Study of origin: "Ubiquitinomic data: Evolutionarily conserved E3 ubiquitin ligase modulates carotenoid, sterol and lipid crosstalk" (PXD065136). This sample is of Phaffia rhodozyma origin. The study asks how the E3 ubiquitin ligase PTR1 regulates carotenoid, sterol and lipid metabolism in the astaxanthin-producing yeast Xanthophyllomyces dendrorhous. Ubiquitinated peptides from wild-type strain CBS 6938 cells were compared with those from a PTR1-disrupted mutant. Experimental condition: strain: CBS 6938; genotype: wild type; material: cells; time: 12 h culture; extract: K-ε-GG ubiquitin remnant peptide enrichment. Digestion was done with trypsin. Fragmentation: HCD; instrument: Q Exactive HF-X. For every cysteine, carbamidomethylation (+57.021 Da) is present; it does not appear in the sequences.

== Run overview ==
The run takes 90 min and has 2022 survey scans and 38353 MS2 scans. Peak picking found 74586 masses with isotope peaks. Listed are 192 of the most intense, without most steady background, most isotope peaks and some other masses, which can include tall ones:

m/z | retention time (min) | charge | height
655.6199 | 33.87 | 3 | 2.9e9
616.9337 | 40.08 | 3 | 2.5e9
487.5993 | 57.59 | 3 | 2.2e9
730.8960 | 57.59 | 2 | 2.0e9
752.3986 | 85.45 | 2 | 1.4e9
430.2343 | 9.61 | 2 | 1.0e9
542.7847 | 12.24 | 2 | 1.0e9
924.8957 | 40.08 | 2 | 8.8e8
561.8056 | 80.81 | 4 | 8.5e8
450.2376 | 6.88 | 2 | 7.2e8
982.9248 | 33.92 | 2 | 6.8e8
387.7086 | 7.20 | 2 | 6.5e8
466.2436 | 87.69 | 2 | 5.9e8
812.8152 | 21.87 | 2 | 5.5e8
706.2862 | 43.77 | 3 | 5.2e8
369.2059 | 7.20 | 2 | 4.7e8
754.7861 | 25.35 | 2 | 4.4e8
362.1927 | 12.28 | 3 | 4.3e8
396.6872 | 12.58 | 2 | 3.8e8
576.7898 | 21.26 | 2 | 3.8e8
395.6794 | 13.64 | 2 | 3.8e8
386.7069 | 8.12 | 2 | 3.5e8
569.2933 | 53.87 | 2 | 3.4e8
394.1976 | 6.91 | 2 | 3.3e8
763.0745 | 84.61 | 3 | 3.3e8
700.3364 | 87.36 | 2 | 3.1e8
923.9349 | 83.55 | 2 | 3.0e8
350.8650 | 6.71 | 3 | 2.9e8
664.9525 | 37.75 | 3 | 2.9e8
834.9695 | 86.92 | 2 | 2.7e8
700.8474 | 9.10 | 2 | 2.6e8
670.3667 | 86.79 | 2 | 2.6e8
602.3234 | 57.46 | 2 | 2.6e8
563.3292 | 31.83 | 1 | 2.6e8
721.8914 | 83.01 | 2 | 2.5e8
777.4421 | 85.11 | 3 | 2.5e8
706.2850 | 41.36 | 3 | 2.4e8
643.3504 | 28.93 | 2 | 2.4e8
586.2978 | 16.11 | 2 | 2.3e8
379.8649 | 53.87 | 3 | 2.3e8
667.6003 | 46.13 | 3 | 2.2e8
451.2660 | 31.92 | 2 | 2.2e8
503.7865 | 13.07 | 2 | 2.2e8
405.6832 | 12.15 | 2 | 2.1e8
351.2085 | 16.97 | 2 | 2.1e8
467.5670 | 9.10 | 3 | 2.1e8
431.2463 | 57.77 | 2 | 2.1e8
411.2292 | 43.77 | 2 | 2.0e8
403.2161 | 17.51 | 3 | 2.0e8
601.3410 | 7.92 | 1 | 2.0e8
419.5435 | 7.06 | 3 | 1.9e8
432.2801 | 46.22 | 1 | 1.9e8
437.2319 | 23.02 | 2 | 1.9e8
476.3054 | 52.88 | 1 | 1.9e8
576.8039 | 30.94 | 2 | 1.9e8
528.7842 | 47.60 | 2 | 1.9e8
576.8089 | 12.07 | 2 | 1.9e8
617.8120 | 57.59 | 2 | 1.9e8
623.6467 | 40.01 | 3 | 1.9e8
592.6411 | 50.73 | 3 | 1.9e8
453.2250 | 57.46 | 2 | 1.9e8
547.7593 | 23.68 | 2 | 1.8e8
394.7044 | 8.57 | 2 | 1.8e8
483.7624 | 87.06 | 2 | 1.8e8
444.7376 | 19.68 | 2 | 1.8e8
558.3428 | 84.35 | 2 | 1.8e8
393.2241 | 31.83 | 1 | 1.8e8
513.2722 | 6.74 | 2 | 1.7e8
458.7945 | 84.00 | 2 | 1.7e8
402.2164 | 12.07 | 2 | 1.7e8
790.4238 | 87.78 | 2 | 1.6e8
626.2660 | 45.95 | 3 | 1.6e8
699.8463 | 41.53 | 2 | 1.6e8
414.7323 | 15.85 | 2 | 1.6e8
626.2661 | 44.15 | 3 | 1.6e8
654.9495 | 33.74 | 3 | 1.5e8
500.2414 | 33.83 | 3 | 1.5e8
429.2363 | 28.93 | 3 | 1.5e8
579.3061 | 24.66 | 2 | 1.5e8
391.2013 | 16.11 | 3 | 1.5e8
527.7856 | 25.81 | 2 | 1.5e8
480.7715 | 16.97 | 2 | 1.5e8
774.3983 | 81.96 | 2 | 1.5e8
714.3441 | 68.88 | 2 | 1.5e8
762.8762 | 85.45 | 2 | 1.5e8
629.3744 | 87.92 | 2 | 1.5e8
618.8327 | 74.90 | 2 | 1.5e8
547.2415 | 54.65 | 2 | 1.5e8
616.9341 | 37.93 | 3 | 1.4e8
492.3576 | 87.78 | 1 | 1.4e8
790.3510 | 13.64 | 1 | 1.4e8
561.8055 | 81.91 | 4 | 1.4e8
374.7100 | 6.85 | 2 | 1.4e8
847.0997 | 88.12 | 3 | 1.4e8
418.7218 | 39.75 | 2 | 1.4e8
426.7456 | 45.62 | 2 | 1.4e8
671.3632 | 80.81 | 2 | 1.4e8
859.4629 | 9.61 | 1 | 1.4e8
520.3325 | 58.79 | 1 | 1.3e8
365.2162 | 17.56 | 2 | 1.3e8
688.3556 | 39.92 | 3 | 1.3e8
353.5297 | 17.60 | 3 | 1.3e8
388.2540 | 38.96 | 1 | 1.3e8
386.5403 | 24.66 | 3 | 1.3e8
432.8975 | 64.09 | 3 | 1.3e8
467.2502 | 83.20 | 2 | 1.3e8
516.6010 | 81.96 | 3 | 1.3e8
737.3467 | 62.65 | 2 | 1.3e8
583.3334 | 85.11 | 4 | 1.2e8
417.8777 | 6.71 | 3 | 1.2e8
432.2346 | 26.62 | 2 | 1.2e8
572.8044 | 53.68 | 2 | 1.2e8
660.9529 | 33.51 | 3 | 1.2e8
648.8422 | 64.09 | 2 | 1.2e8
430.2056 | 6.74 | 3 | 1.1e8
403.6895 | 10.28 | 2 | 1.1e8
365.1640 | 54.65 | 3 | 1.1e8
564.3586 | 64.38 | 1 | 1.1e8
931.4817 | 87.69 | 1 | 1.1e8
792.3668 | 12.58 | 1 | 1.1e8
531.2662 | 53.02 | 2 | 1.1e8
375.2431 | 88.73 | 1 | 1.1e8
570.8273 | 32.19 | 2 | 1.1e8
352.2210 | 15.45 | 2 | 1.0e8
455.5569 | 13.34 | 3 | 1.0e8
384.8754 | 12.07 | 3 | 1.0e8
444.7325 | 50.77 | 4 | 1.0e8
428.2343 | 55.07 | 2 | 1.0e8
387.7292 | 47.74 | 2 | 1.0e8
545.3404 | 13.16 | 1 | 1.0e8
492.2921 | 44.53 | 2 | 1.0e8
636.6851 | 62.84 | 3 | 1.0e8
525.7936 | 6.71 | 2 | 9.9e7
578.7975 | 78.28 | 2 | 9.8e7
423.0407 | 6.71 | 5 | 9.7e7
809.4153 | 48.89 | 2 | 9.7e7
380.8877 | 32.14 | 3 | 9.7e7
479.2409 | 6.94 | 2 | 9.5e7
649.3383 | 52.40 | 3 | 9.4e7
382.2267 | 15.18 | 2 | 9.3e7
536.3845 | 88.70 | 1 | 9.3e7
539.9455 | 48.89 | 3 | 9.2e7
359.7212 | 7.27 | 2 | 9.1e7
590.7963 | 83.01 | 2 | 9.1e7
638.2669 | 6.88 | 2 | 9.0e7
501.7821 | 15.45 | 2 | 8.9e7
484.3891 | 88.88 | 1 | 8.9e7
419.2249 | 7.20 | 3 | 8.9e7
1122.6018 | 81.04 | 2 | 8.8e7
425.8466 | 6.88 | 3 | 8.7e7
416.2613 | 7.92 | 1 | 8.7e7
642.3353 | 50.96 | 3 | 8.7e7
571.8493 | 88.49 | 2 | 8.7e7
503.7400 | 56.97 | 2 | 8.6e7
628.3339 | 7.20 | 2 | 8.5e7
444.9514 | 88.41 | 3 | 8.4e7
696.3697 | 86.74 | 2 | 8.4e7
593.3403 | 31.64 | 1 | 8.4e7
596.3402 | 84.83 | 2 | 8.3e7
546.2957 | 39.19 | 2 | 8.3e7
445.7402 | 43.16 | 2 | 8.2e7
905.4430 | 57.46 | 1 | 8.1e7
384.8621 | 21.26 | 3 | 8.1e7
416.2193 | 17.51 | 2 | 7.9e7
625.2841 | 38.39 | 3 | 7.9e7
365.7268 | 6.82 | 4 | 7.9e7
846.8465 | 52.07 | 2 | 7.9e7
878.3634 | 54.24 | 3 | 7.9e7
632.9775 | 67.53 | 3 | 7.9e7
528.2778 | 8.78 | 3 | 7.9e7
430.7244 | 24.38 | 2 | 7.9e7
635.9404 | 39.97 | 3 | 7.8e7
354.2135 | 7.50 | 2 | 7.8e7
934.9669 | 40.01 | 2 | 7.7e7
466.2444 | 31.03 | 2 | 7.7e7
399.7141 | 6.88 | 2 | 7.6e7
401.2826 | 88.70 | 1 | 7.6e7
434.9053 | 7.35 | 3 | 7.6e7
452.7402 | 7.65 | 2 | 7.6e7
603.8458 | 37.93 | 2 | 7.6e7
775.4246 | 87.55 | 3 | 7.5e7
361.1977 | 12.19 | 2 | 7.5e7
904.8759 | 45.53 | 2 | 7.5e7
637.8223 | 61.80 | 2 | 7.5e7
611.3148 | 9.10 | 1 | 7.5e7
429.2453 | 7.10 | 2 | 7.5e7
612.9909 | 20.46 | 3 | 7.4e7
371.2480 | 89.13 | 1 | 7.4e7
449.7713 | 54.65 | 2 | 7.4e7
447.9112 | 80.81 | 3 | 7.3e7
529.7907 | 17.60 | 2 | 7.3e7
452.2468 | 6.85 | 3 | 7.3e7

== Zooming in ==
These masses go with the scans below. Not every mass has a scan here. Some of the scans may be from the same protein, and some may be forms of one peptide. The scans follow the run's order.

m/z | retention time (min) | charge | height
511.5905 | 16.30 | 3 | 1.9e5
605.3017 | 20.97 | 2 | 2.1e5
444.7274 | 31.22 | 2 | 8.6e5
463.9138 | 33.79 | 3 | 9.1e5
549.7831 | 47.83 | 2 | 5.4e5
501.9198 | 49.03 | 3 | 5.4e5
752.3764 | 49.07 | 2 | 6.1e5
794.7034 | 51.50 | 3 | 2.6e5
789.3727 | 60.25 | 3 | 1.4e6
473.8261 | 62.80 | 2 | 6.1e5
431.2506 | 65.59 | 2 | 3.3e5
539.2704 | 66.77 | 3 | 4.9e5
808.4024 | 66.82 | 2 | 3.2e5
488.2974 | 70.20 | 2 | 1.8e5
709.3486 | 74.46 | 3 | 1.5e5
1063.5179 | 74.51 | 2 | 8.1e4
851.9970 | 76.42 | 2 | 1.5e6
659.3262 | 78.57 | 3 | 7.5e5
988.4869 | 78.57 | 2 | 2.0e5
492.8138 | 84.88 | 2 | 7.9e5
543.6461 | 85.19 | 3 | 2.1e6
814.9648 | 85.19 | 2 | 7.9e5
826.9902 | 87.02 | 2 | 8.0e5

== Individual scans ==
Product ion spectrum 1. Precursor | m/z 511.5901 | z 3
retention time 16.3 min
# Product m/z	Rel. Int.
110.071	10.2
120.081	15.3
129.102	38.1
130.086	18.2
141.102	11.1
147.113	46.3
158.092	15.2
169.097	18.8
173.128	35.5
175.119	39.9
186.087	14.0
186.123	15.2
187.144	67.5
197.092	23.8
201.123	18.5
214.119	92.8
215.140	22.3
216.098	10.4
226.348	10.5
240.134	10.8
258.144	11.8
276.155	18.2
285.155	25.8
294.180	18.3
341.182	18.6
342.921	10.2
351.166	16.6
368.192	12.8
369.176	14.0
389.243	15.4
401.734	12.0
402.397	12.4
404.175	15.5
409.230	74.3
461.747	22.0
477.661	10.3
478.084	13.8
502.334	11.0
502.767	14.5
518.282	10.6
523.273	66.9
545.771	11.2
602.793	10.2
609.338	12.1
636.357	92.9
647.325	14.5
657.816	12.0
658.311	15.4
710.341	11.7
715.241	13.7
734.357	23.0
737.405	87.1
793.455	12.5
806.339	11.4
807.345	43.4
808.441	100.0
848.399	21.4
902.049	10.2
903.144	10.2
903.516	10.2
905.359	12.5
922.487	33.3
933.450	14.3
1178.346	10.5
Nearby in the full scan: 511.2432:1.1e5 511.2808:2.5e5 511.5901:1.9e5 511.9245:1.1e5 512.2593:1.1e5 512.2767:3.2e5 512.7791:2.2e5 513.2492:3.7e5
Fragment assignments: no assignments
Ranking: not identified
Several fragments fit a peptide of similar m/z: VNATLNPHR [z=2] - 175.12 -> y(1); 214.12 -> b(2); 285.16 -> b(3); 409.23 -> y(3); 523.27 -> y(4); 636.36 -> y(5); 737.41 -> y(6); 808.44 -> y(7); 922.49 -> y(8)

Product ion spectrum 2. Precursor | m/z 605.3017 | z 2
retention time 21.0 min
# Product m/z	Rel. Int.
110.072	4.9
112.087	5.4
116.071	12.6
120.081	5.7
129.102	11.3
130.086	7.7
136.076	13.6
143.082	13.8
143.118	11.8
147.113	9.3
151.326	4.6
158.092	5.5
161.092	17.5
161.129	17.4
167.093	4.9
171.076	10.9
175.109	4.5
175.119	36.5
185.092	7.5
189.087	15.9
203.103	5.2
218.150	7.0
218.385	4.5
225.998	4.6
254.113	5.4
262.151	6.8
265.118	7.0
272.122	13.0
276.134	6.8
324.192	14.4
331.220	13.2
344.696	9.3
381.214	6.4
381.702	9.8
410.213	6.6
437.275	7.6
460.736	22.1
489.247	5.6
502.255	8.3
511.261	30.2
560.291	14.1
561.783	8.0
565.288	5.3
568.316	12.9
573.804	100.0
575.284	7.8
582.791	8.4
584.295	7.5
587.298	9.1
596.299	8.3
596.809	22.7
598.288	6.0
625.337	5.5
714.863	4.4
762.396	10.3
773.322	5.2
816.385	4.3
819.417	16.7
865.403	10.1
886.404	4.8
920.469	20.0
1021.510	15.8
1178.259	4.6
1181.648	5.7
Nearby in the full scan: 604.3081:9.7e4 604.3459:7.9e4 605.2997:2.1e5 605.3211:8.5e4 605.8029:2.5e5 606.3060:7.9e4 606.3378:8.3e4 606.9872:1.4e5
Fragment assignments: no assignments
Ranking: no peptide assigned

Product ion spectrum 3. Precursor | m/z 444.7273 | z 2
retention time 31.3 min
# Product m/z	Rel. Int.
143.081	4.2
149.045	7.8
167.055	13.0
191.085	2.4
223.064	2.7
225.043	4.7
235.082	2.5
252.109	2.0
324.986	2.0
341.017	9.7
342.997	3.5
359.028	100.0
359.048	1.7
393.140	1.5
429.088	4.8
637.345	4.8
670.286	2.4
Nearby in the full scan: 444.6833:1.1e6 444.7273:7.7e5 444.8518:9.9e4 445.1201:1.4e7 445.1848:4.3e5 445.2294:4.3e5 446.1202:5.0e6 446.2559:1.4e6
Fragment assignments: 637.35 -> y(5); 235.08 -> b(2)-NH3; 252.11 -> b(2)
Ranking:
* NHPFFAR	60%

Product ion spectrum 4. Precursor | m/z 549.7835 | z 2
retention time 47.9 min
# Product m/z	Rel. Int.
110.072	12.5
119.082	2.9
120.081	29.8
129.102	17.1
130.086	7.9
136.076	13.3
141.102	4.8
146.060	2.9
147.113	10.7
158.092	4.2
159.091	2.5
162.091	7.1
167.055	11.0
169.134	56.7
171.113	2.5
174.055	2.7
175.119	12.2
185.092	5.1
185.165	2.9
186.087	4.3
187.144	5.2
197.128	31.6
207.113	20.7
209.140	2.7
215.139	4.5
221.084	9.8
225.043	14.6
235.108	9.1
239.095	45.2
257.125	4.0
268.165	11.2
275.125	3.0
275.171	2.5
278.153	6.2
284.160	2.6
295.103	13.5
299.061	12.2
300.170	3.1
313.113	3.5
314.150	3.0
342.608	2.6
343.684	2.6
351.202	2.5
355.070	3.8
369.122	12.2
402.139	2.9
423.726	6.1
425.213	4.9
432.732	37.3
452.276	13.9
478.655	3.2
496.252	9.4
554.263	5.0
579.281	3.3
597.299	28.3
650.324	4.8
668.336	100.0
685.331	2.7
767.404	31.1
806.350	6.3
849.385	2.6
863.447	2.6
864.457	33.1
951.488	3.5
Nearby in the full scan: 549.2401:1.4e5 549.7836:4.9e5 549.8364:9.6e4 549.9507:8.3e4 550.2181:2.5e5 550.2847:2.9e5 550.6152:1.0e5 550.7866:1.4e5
Fragment assignments: 668.34 -> y(6); 169.13 -> int. PV-CO; 432.73 -> y(8)++; 864.46 -> y(8); 197.13 -> int. PV; 767.40 -> y(7); 120.08 -> Imm-F; 597.30 -> y(5); 207.11 -> a(2); 136.08 -> Imm-Y; 175.12 -> y(1); 268.17 -> int. PVA; 496.25 -> y(4); 235.11 -> b(2); 423.73 -> y(8)-H2O++; 185.09 -> int. SP; 425.21 -> y(3); 650.32 -> y(6)-H2O; 158.09 -> y(1)-NH3; 951.49 -> y(9); 314.15 -> b(3)-H2O; 284.16 -> int. SPV; 171.11 -> int. VA
Ranking:
* FSPVATASYR	99%

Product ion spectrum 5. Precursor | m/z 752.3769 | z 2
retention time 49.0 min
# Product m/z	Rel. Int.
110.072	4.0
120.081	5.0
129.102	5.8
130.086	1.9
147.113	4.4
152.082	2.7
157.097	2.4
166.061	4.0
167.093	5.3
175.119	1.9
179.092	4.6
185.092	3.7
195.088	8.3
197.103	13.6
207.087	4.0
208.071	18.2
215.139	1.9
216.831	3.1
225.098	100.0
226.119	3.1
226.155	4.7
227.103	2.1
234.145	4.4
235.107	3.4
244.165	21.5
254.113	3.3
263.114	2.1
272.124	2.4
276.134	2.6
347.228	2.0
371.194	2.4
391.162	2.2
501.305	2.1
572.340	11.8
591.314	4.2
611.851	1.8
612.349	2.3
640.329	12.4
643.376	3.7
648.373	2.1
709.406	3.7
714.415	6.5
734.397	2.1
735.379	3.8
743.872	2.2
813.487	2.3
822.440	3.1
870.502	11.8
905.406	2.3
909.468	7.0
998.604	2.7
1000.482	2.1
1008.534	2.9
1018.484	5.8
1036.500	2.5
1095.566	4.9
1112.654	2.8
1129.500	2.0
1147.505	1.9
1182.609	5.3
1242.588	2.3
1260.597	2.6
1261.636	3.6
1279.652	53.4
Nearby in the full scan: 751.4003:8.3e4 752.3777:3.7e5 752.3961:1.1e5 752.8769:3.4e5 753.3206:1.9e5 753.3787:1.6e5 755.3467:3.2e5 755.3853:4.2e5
Fragment assignments: 225.10 -> b(2); 1279.65 -> y(13); 244.17 -> y(2); 197.10 -> a(2); 640.33 -> y(13)++; 909.47 -> y(9); 129.10 -> y(1)-H2O; 1182.61 -> y(12); 120.08 -> Imm-F; 1095.57 -> y(11); 226.16 -> y(2)-H2O; 147.11 -> y(1); 207.09 -> b(2)-H2O; 110.07 -> Imm-H; 185.09 -> int. PS; 1261.64 -> y(13)-H2O; 235.11 -> int. SF; 254.11 -> int. PSS-H2O; 822.44 -> y(8); 1008.53 -> y(10); 1260.60 -> b(13); 272.12 -> int. PSS; 371.19 -> int. PSSV; 157.10 -> int. PS-CO; 1242.59 -> b(13)-H2O; 501.31 -> y(5); 648.37 -> y(6); 1129.50 -> b(12)-H2O; 1147.51 -> b(12); 130.09 -> y(1)-NH3
Ranking:
* SHPSSVSSSFGSLPK	99%

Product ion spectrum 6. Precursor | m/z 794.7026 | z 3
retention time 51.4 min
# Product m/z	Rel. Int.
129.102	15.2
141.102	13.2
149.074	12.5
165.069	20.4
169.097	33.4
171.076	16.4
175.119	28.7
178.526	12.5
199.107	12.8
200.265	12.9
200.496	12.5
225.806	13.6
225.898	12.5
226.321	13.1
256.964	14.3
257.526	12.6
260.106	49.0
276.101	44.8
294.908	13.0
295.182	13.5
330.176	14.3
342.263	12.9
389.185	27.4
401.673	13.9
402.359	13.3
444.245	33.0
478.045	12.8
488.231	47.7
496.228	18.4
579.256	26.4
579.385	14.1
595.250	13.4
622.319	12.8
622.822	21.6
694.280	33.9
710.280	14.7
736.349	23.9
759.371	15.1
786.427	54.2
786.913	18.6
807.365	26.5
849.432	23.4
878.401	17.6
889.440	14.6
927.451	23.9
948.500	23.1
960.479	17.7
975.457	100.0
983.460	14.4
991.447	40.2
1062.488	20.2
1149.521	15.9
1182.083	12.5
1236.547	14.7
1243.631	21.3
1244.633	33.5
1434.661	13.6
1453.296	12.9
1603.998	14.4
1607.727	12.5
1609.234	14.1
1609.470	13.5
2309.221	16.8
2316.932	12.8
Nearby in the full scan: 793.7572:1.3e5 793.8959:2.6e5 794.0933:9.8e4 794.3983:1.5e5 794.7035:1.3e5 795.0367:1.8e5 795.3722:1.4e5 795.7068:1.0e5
Fragment assignments: 975.46 -> y(9); 488.23 -> y(9)++; 276.10 -> b(2); 694.28 -> y(6); 175.12 -> y(1); 389.19 -> b(3); 807.37 -> y(7); 579.26 -> y(5); 1062.49 -> y(10); 878.40 -> y(8); 1149.52 -> y(11); 1236.55 -> y(12); 1434.66 -> y(14)
Ranking:
* M[Oxidation]QLTEK[GG]SPTSSSPALDASMDR	99%

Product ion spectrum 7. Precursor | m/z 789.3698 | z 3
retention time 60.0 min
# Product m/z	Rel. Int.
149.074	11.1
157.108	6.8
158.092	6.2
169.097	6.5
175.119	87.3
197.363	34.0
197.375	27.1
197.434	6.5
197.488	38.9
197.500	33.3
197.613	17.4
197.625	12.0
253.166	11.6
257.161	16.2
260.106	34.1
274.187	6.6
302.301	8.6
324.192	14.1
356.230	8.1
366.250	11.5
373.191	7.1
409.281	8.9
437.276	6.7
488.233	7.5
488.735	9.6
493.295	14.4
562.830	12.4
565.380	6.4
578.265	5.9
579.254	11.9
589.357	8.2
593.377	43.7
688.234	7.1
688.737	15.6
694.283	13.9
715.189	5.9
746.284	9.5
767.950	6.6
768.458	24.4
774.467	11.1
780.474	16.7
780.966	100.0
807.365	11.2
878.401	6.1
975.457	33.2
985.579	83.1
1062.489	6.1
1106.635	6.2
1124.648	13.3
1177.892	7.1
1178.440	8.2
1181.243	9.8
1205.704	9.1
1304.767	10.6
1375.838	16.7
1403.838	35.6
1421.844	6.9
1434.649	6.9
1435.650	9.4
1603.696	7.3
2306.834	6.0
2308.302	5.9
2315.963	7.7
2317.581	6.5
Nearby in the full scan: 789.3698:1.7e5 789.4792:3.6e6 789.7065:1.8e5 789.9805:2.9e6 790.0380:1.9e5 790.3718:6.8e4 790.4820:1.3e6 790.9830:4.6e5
Against scan 6, this peptide measures about 16.00 Da lighter. Recurring here: scan 6's y(5), y(6), y(7), y(8), y(9), y(9)++, y(10) and y(14). Shifted by that mass: that scan's b(2) to 260.11, b(3) to 373.19.
Fragment assignments: 175.12 -> y(1); 260.11 -> b(2); 975.46 -> y(9); 694.28 -> y(6); 579.25 -> y(5); 807.37 -> y(7); 1435.65 -> y(14) isotope; 488.23 -> y(9)++; 373.19 -> b(3); 1434.65 -> y(14); 157.11 -> y(1)-H2O; 158.09 -> y(1)-NH3; 1062.49 -> y(10); 878.40 -> y(8)
Ranking:
* MQLTEK[GG]SPTSSSPALDASMDR	99%

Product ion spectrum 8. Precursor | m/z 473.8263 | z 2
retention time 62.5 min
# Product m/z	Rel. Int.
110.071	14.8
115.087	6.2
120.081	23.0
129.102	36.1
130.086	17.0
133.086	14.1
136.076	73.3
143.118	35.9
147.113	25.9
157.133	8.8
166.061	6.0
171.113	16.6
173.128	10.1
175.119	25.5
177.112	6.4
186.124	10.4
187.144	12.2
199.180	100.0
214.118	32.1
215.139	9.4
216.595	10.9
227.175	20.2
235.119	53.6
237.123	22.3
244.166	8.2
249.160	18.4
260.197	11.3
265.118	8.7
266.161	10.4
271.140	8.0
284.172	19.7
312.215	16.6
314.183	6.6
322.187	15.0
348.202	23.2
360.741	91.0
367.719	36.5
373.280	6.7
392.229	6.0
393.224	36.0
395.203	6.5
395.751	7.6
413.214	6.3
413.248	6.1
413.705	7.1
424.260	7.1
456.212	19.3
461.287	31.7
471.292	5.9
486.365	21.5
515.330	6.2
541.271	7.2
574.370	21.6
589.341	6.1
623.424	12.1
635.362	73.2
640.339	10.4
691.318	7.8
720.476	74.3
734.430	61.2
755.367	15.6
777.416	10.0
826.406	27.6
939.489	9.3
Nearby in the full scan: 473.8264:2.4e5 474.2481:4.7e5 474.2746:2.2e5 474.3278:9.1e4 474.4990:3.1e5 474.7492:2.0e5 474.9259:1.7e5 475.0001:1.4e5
Fragment assignments: 199.18 -> a(2); 360.74 -> y(6)++; 720.48 -> y(6); 129.10 -> y(1)-H2O; 461.29 -> b(4); 147.11 -> y(1); 348.20 -> int. LPH; 574.37 -> b(5); 486.37 -> y(4); 227.18 -> b(2); 130.09 -> y(1)-NH3; 312.22 -> y(5)++; 110.07 -> Imm-H; 623.42 -> y(5); 260.20 -> y(2); 373.28 -> y(3)
Ranking:
* LLPHIIIK	99%

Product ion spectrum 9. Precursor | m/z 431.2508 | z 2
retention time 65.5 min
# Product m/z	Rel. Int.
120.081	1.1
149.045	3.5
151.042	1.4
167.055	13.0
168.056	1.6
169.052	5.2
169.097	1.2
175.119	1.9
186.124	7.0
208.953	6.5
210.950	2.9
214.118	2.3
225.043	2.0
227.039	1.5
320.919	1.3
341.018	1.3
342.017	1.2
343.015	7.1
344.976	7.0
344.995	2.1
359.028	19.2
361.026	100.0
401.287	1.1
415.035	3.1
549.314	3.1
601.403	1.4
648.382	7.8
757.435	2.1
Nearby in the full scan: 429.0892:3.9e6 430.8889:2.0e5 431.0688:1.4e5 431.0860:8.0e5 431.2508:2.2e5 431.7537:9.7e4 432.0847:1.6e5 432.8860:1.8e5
Fragment assignments: 648.38 -> y(5); 186.12 -> a(2); 549.31 -> y(4); 214.12 -> b(2); 175.12 -> y(1); 120.08 -> Imm-F
Ranking:
* NVVNFLR	90%

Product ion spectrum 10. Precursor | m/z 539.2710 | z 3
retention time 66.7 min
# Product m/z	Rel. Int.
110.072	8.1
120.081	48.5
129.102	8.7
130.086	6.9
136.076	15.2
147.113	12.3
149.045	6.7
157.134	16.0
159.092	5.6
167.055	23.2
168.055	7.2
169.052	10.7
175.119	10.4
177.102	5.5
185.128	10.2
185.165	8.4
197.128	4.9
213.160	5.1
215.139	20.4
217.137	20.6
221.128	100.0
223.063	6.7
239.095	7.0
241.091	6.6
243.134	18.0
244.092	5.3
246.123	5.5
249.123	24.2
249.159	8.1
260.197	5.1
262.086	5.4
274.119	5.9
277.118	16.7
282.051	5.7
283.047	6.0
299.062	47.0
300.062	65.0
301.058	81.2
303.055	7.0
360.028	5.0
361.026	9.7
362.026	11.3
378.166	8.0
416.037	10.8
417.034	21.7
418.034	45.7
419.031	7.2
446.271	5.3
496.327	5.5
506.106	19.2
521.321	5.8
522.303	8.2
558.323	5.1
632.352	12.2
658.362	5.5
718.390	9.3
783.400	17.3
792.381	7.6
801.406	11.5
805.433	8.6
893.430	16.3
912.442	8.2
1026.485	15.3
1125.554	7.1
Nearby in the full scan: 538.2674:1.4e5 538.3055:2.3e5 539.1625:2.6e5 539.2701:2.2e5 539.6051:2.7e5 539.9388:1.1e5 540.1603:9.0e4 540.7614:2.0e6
Fragment assignments: 221.13 -> a(2); 120.08 -> Imm-F; 249.12 -> b(2); 783.40 -> y(7); 1026.49 -> y(9); 147.11 -> y(1); 129.10 -> y(1)-H2O; 912.44 -> y(8); 110.07 -> Imm-H; 378.17 -> b(3); 1125.55 -> y(10); 130.09 -> y(1)-NH3; 496.33 -> y(4); 260.20 -> y(2)
Ranking:
* TFELVNEGDDHVIK	99%
Probably mixed in: AITCWTIGR [z=2] - 175.12 -> y(1); 185.13 -> b(2); 446.27 -> y(4); 632.35 -> y(5); 792.38 -> y(6); 893.43 -> y(7)

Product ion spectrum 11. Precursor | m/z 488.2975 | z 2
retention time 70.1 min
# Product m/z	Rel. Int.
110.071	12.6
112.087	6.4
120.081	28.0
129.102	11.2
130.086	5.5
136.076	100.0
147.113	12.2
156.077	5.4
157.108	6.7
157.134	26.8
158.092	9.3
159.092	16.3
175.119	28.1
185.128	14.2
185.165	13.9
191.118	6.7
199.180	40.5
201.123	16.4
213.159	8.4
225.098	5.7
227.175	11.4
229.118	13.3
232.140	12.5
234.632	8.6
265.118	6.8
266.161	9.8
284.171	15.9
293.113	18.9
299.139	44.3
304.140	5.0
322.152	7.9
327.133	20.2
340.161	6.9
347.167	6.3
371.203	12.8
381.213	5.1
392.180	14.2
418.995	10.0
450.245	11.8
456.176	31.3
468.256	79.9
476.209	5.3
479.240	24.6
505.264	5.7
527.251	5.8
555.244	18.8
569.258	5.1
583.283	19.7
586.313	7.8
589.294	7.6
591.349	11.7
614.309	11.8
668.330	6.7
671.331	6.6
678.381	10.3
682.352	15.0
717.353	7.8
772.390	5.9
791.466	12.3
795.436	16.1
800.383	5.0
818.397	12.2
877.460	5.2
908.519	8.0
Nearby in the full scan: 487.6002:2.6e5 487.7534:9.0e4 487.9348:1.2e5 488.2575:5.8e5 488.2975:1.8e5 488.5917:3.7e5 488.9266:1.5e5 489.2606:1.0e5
Fragment assignments: 136.08 -> Imm-Y; 157.13 -> a(2); 201.12 -> y(2)-NH3; 185.13 -> b(2); 791.47 -> y(7); 147.11 -> y(1); 591.35 -> y(5); 129.10 -> y(1)-H2O; 678.38 -> y(6); 130.09 -> y(1)-NH3; 381.21 -> y(3)
Ranking:
* ALLSPLYAK	99%

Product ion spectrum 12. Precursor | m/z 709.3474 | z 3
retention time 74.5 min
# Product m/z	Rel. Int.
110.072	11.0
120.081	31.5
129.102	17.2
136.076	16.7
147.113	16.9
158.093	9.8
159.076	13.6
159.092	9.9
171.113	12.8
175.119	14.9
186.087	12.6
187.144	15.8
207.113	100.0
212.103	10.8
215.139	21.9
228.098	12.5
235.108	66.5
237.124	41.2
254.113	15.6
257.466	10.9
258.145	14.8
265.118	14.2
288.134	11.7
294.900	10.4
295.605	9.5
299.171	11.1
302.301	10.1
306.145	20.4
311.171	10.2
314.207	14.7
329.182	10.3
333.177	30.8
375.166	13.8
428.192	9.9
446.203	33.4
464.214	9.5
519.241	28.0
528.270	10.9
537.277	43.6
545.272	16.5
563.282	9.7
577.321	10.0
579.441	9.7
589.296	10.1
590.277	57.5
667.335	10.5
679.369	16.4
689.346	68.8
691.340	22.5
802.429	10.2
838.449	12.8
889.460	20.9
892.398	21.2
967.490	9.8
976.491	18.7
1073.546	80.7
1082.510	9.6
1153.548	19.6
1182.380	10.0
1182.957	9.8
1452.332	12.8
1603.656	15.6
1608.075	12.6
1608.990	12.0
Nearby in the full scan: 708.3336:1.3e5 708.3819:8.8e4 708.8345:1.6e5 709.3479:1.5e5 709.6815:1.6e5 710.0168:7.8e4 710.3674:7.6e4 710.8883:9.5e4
Fragment assignments: 207.11 -> a(2); 1073.55 -> y(11); 689.35 -> y(7); 235.11 -> b(2); 590.28 -> y(6); 537.28 -> y(11)++; 446.20 -> b(5)-H2O; 120.08 -> Imm-F; 333.18 -> y(3); 519.24 -> y(5); 889.46 -> y(9); 306.15 -> b(3); 976.49 -> y(10); 129.10 -> y(1)-H2O; 147.11 -> y(1); 545.27 -> b(6)-H2O; 258.15 -> y(2)-H2O; 375.17 -> b(4)-H2O; 159.08 -> int. AS; 171.11 -> int. AV; 288.13 -> b(3)-H2O; 528.27 -> y(11)-H2O++; 329.18 -> int. ASAV; 802.43 -> y(8); 563.28 -> b(6); 464.21 -> b(5)
Ranking:
* SFASAVASSGSTPSSIVAADGEK	99%

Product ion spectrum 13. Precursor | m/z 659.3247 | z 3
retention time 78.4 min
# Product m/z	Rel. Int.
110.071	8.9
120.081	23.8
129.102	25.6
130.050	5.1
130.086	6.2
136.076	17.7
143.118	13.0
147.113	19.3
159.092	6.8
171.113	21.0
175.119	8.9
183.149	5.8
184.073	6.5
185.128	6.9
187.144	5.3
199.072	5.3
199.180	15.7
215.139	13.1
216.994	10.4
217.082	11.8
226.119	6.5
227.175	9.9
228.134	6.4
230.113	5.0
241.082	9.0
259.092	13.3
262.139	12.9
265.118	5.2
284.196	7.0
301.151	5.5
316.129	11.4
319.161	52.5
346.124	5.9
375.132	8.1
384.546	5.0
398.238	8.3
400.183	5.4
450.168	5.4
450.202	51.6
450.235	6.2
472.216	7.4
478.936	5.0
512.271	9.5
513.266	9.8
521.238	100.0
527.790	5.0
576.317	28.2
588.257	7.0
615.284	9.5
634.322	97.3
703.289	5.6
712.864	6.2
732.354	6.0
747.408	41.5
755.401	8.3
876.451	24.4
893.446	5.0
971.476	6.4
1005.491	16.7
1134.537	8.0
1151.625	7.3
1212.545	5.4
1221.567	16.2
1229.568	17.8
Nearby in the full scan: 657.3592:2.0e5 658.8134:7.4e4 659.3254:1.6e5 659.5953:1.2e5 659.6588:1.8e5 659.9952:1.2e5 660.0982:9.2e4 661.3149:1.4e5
Fragment assignments: 521.24 -> y(5); 634.32 -> y(6); 319.16 -> y(3); 450.20 -> y(4); 747.41 -> y(7); 129.10 -> y(1)-H2O; 876.45 -> y(8); 171.11 -> b(2); 147.11 -> y(1); 1229.57 -> b(10); 1005.49 -> y(9); 1221.57 -> y(11); 199.18 -> int. II-CO; 259.09 -> int. EE; 143.12 -> a(2); 262.14 -> y(2); 217.08 -> int. SE; 227.18 -> int. II; 513.27 -> b(5); 615.28 -> b(10)++; 241.08 -> int. EE-H2O; 398.24 -> b(4); 755.40 -> b(6); 375.13 -> int. AMGD; 1134.54 -> y(10); 472.22 -> int. NDK[GG]; 284.20 -> b(3); 185.13 -> int. IA; 228.13 -> int. LN; 971.48 -> b(8); 130.09 -> y(1)-NH3; 732.35 -> y(12)++; 346.12 -> int. SEE; 301.15 -> y(3)-H2O; 400.18 -> int. GLND; 1212.55 -> b(10)-NH3; 199.07 -> int. SE-H2O
Ranking:
* LGLNDK[GG]SEEEIIAMGDK	99%

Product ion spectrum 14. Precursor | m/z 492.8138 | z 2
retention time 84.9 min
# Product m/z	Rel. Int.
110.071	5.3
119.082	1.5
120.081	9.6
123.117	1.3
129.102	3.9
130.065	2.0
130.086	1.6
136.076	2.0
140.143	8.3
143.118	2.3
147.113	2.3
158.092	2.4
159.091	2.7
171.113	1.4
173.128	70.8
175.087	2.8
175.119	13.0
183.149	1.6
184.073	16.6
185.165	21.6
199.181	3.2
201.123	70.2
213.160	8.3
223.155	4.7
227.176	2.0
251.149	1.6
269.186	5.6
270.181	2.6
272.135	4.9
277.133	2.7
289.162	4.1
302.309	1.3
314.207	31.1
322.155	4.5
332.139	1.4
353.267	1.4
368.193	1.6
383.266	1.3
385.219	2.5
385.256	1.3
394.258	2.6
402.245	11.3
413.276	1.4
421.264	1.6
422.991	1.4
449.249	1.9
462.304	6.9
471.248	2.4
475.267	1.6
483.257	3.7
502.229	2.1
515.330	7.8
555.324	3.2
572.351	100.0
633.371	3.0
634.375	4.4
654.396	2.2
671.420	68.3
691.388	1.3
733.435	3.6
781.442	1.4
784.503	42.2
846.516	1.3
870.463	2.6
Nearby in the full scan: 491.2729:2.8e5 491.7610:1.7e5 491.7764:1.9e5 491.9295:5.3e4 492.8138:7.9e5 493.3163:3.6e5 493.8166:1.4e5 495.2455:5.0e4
Fragment assignments: 572.35 -> y(5); 173.13 -> a(2); 201.12 -> b(2); 671.42 -> y(6); 784.50 -> y(7); 314.21 -> b(3); 185.17 -> int. LV-CO; 175.12 -> y(1); 402.25 -> y(3); 213.16 -> int. LV; 515.33 -> y(4); 272.14 -> y(2)-NH3; 289.16 -> y(2); 199.18 -> int. LL-CO; 555.32 -> y(5)-NH3; 270.18 -> int. LVG; 385.22 -> y(3)-NH3; 158.09 -> y(1)-NH3; 143.12 -> int. GL-CO; 654.40 -> y(6)-NH3; 227.18 -> int. LL; 413.28 -> b(4); 171.11 -> int. GL; 383.27 -> int. LLVG
Ranking:
* SLLVGLLNR	99%

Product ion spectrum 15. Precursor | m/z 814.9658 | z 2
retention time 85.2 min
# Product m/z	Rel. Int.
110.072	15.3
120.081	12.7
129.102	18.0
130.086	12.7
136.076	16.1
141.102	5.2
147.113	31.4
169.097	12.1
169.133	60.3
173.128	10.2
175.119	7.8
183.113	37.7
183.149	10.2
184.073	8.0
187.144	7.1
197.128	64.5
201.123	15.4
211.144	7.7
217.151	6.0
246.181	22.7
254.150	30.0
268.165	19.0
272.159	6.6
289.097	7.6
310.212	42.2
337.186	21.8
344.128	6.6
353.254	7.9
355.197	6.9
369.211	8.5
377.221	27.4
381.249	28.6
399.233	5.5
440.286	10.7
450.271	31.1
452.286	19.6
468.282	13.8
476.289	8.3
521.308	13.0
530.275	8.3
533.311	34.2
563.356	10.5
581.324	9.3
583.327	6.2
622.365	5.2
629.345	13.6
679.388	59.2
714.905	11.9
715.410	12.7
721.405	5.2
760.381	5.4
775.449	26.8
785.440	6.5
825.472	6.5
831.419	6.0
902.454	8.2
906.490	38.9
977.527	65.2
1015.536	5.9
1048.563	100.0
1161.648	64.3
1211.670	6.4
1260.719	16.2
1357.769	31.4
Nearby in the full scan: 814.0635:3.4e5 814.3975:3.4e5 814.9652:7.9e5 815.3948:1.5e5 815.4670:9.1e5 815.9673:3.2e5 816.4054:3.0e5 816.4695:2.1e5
Fragment assignments: 1048.56 -> y(9); 977.53 -> y(8); 197.13 -> int. PV; 1161.65 -> y(10); 169.13 -> int. PV-CO; 679.39 -> y(12)++; 310.21 -> int. PVL; 906.49 -> y(7); 183.11 -> b(2)-H2O; 533.31 -> y(5); 147.11 -> y(1); 1357.77 -> y(12); 450.27 -> b(5)-H2O; 254.15 -> b(3)-H2O; 381.25 -> int. APVL; 377.22 -> y(3); 775.45 -> y(6); 246.18 -> y(2); 452.29 -> int. PVLAA; 268.17 -> int. APV; 129.10 -> y(1)-H2O; 1260.72 -> y(11); 201.12 -> b(2); 468.28 -> b(5); 715.41 -> y(13)++ isotope; 130.09 -> y(1)-NH3; 169.10 -> int. AP; 714.91 -> y(13)++; 440.29 -> a(5); 563.36 -> b(6)-H2O; 173.13 -> a(2); 581.32 -> y(10)++; 369.21 -> b(4); 530.28 -> int. MK[GG]GV; 476.29 -> y(4); 355.20 -> int. SAPV; 272.16 -> b(3); 583.33 -> int. PVLAAM; 399.23 -> int. K[GG]GV; 141.10 -> int. AP-CO
Ranking:
* LSAPVLAAMK[GG]GVMVK	99%

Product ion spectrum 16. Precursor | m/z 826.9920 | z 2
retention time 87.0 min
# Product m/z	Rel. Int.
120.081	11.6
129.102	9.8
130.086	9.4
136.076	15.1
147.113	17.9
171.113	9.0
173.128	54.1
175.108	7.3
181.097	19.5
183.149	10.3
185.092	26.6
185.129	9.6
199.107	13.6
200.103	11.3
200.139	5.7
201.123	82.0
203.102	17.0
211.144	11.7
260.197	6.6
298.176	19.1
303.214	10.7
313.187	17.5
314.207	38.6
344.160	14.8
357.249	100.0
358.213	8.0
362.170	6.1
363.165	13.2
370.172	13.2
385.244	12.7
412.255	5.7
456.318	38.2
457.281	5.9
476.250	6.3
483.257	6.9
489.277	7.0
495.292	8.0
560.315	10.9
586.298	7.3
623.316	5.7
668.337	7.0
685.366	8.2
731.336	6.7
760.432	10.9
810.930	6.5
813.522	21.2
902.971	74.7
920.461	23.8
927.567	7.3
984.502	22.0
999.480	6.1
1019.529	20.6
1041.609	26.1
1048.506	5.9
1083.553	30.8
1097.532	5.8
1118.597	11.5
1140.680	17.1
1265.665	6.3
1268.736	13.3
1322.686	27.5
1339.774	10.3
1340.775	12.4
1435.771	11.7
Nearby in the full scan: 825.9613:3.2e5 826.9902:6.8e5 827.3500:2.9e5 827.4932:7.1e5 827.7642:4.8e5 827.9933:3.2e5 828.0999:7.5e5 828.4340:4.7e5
Fragment assignments: 357.25 -> y(3); 201.12 -> b(2); 173.13 -> a(2); 314.21 -> b(3); 456.32 -> y(4); 1041.61 -> y(9); 813.52 -> y(7); 147.11 -> y(1); 313.19 -> int. LAQ; 1140.68 -> y(10); 1268.74 -> y(11); 385.24 -> b(4); 1340.78 -> y(12) isotope; 211.14 -> int. PL; 120.08 -> Imm-F; 200.10 -> int. AQ; 183.15 -> int. PL-CO; 1339.77 -> y(12); 129.10 -> y(1)-H2O; 185.13 -> int. LA; 130.09 -> y(1)-NH3; 358.21 -> int. PFI; 495.29 -> b(5)-H2O; 927.57 -> y(8); 260.20 -> y(2); 457.28 -> int. PFIV; 412.26 -> int. VLAQ
Ranking:
* TVLAQVNNPFIVPLK	99%

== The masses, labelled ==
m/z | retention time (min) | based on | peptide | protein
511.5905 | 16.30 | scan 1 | not assigned | -
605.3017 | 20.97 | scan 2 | not assigned | -
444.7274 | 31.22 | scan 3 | NHPFFAR (uncertain) | non-specific serine/threonine protein kinase (A0A0F7SPJ3), if the peptide is right
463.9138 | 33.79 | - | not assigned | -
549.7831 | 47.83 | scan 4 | FSPVATASYR | DNA-directed RNA polymerases I and III subunit RPAC1 (A0A0F7SXM6)
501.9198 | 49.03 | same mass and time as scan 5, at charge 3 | SHPSSVSSSFGSLPK | non-specific serine/threonine protein kinase (A0A0F7SPJ3)
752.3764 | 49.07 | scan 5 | SHPSSVSSSFGSLPK | non-specific serine/threonine protein kinase (A0A0F7SPJ3)
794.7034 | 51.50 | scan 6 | M[Oxidation]QLTEK[GG]SPTSSSPALDASMDR | Permease of the major facilitator superfamily (A0A0F7SFB0)
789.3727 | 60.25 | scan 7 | MQLTEK[GG]SPTSSSPALDASMDR | Permease of the major facilitator superfamily (A0A0F7SFB0)
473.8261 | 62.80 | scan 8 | LLPHIIIK | DNA-directed RNA polymerases I and III subunit RPAC1 (A0A0F7SXM6)
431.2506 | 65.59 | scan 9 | NVVNFLR | Translocation protein SEC62 (A0A0F7SE39)
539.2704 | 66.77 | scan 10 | TFELVNEGDDHVIK | Tetratricopeptide repeat-containing domain (A0A0F7SN25)
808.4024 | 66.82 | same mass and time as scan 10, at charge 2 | TFELVNEGDDHVIK | Tetratricopeptide repeat-containing domain (A0A0F7SN25)
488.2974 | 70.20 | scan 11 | ALLSPLYAK | Translocation protein SEC62 (A0A0F7SE39)
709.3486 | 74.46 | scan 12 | SFASAVASSGSTPSSIVAADGEK | Translocation protein SEC62 (A0A0F7SE39)
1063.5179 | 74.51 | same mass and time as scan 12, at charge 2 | SFASAVASSGSTPSSIVAADGEK | Translocation protein SEC62 (A0A0F7SE39)
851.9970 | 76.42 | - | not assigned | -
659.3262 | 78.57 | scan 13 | LGLNDK[GG]SEEEIIAMGDK | Permease of the major facilitator superfamily (A0A0F7SFB0)
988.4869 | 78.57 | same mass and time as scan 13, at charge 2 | LGLNDK[GG]SEEEIIAMGDK | Permease of the major facilitator superfamily (A0A0F7SFB0)
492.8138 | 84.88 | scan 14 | SLLVGLLNR | non-specific serine/threonine protein kinase (A0A0F7SPJ3)
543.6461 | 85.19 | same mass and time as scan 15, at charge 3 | LSAPVLAAMK[GG]GVMVK | Tetratricopeptide repeat-containing domain (A0A0F7SN25)
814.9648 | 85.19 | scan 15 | LSAPVLAAMK[GG]GVMVK | Tetratricopeptide repeat-containing domain (A0A0F7SN25)
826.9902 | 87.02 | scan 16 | TVLAQVNNPFIVPLK | non-specific serine/threonine protein kinase (A0A0F7SPJ3)

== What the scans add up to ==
- Scans 4 and 8: 2 peptides of DNA-directed RNA polymerases I and III subunit RPAC1 (A0A0F7SXM6, Phaffia rhodozyma). These scans cover residues 223-240 of its 352 residues.
- Scans 5, 14 and 16: 3 peptides of non-specific serine/threonine protein kinase (A0A0F7SPJ3, Phaffia rhodozyma). These scans cover residues 97-111, 290-304 and 467-475 of its 580 residues. Scan 3 may belong here too.
- Scans 6, 7 and 13: 2 peptides of Permease of the major facilitator superfamily (A0A0F7SFB0, Phaffia rhodozyma). These scans cover residues 1-21 and 510-526 of its 538 residues.
- Scans 9, 11 and 12: 3 peptides of Translocation protein SEC62 (A0A0F7SE39, Phaffia rhodozyma). These scans cover residues 36-42, 70-78 and 253-275 of its 296 residues.
- Scans 10 and 15: 2 peptides of Tetratricopeptide repeat-containing domain (A0A0F7SN25, Phaffia rhodozyma). These scans cover residues 381-394 and 1184-1198 of its 1365 residues.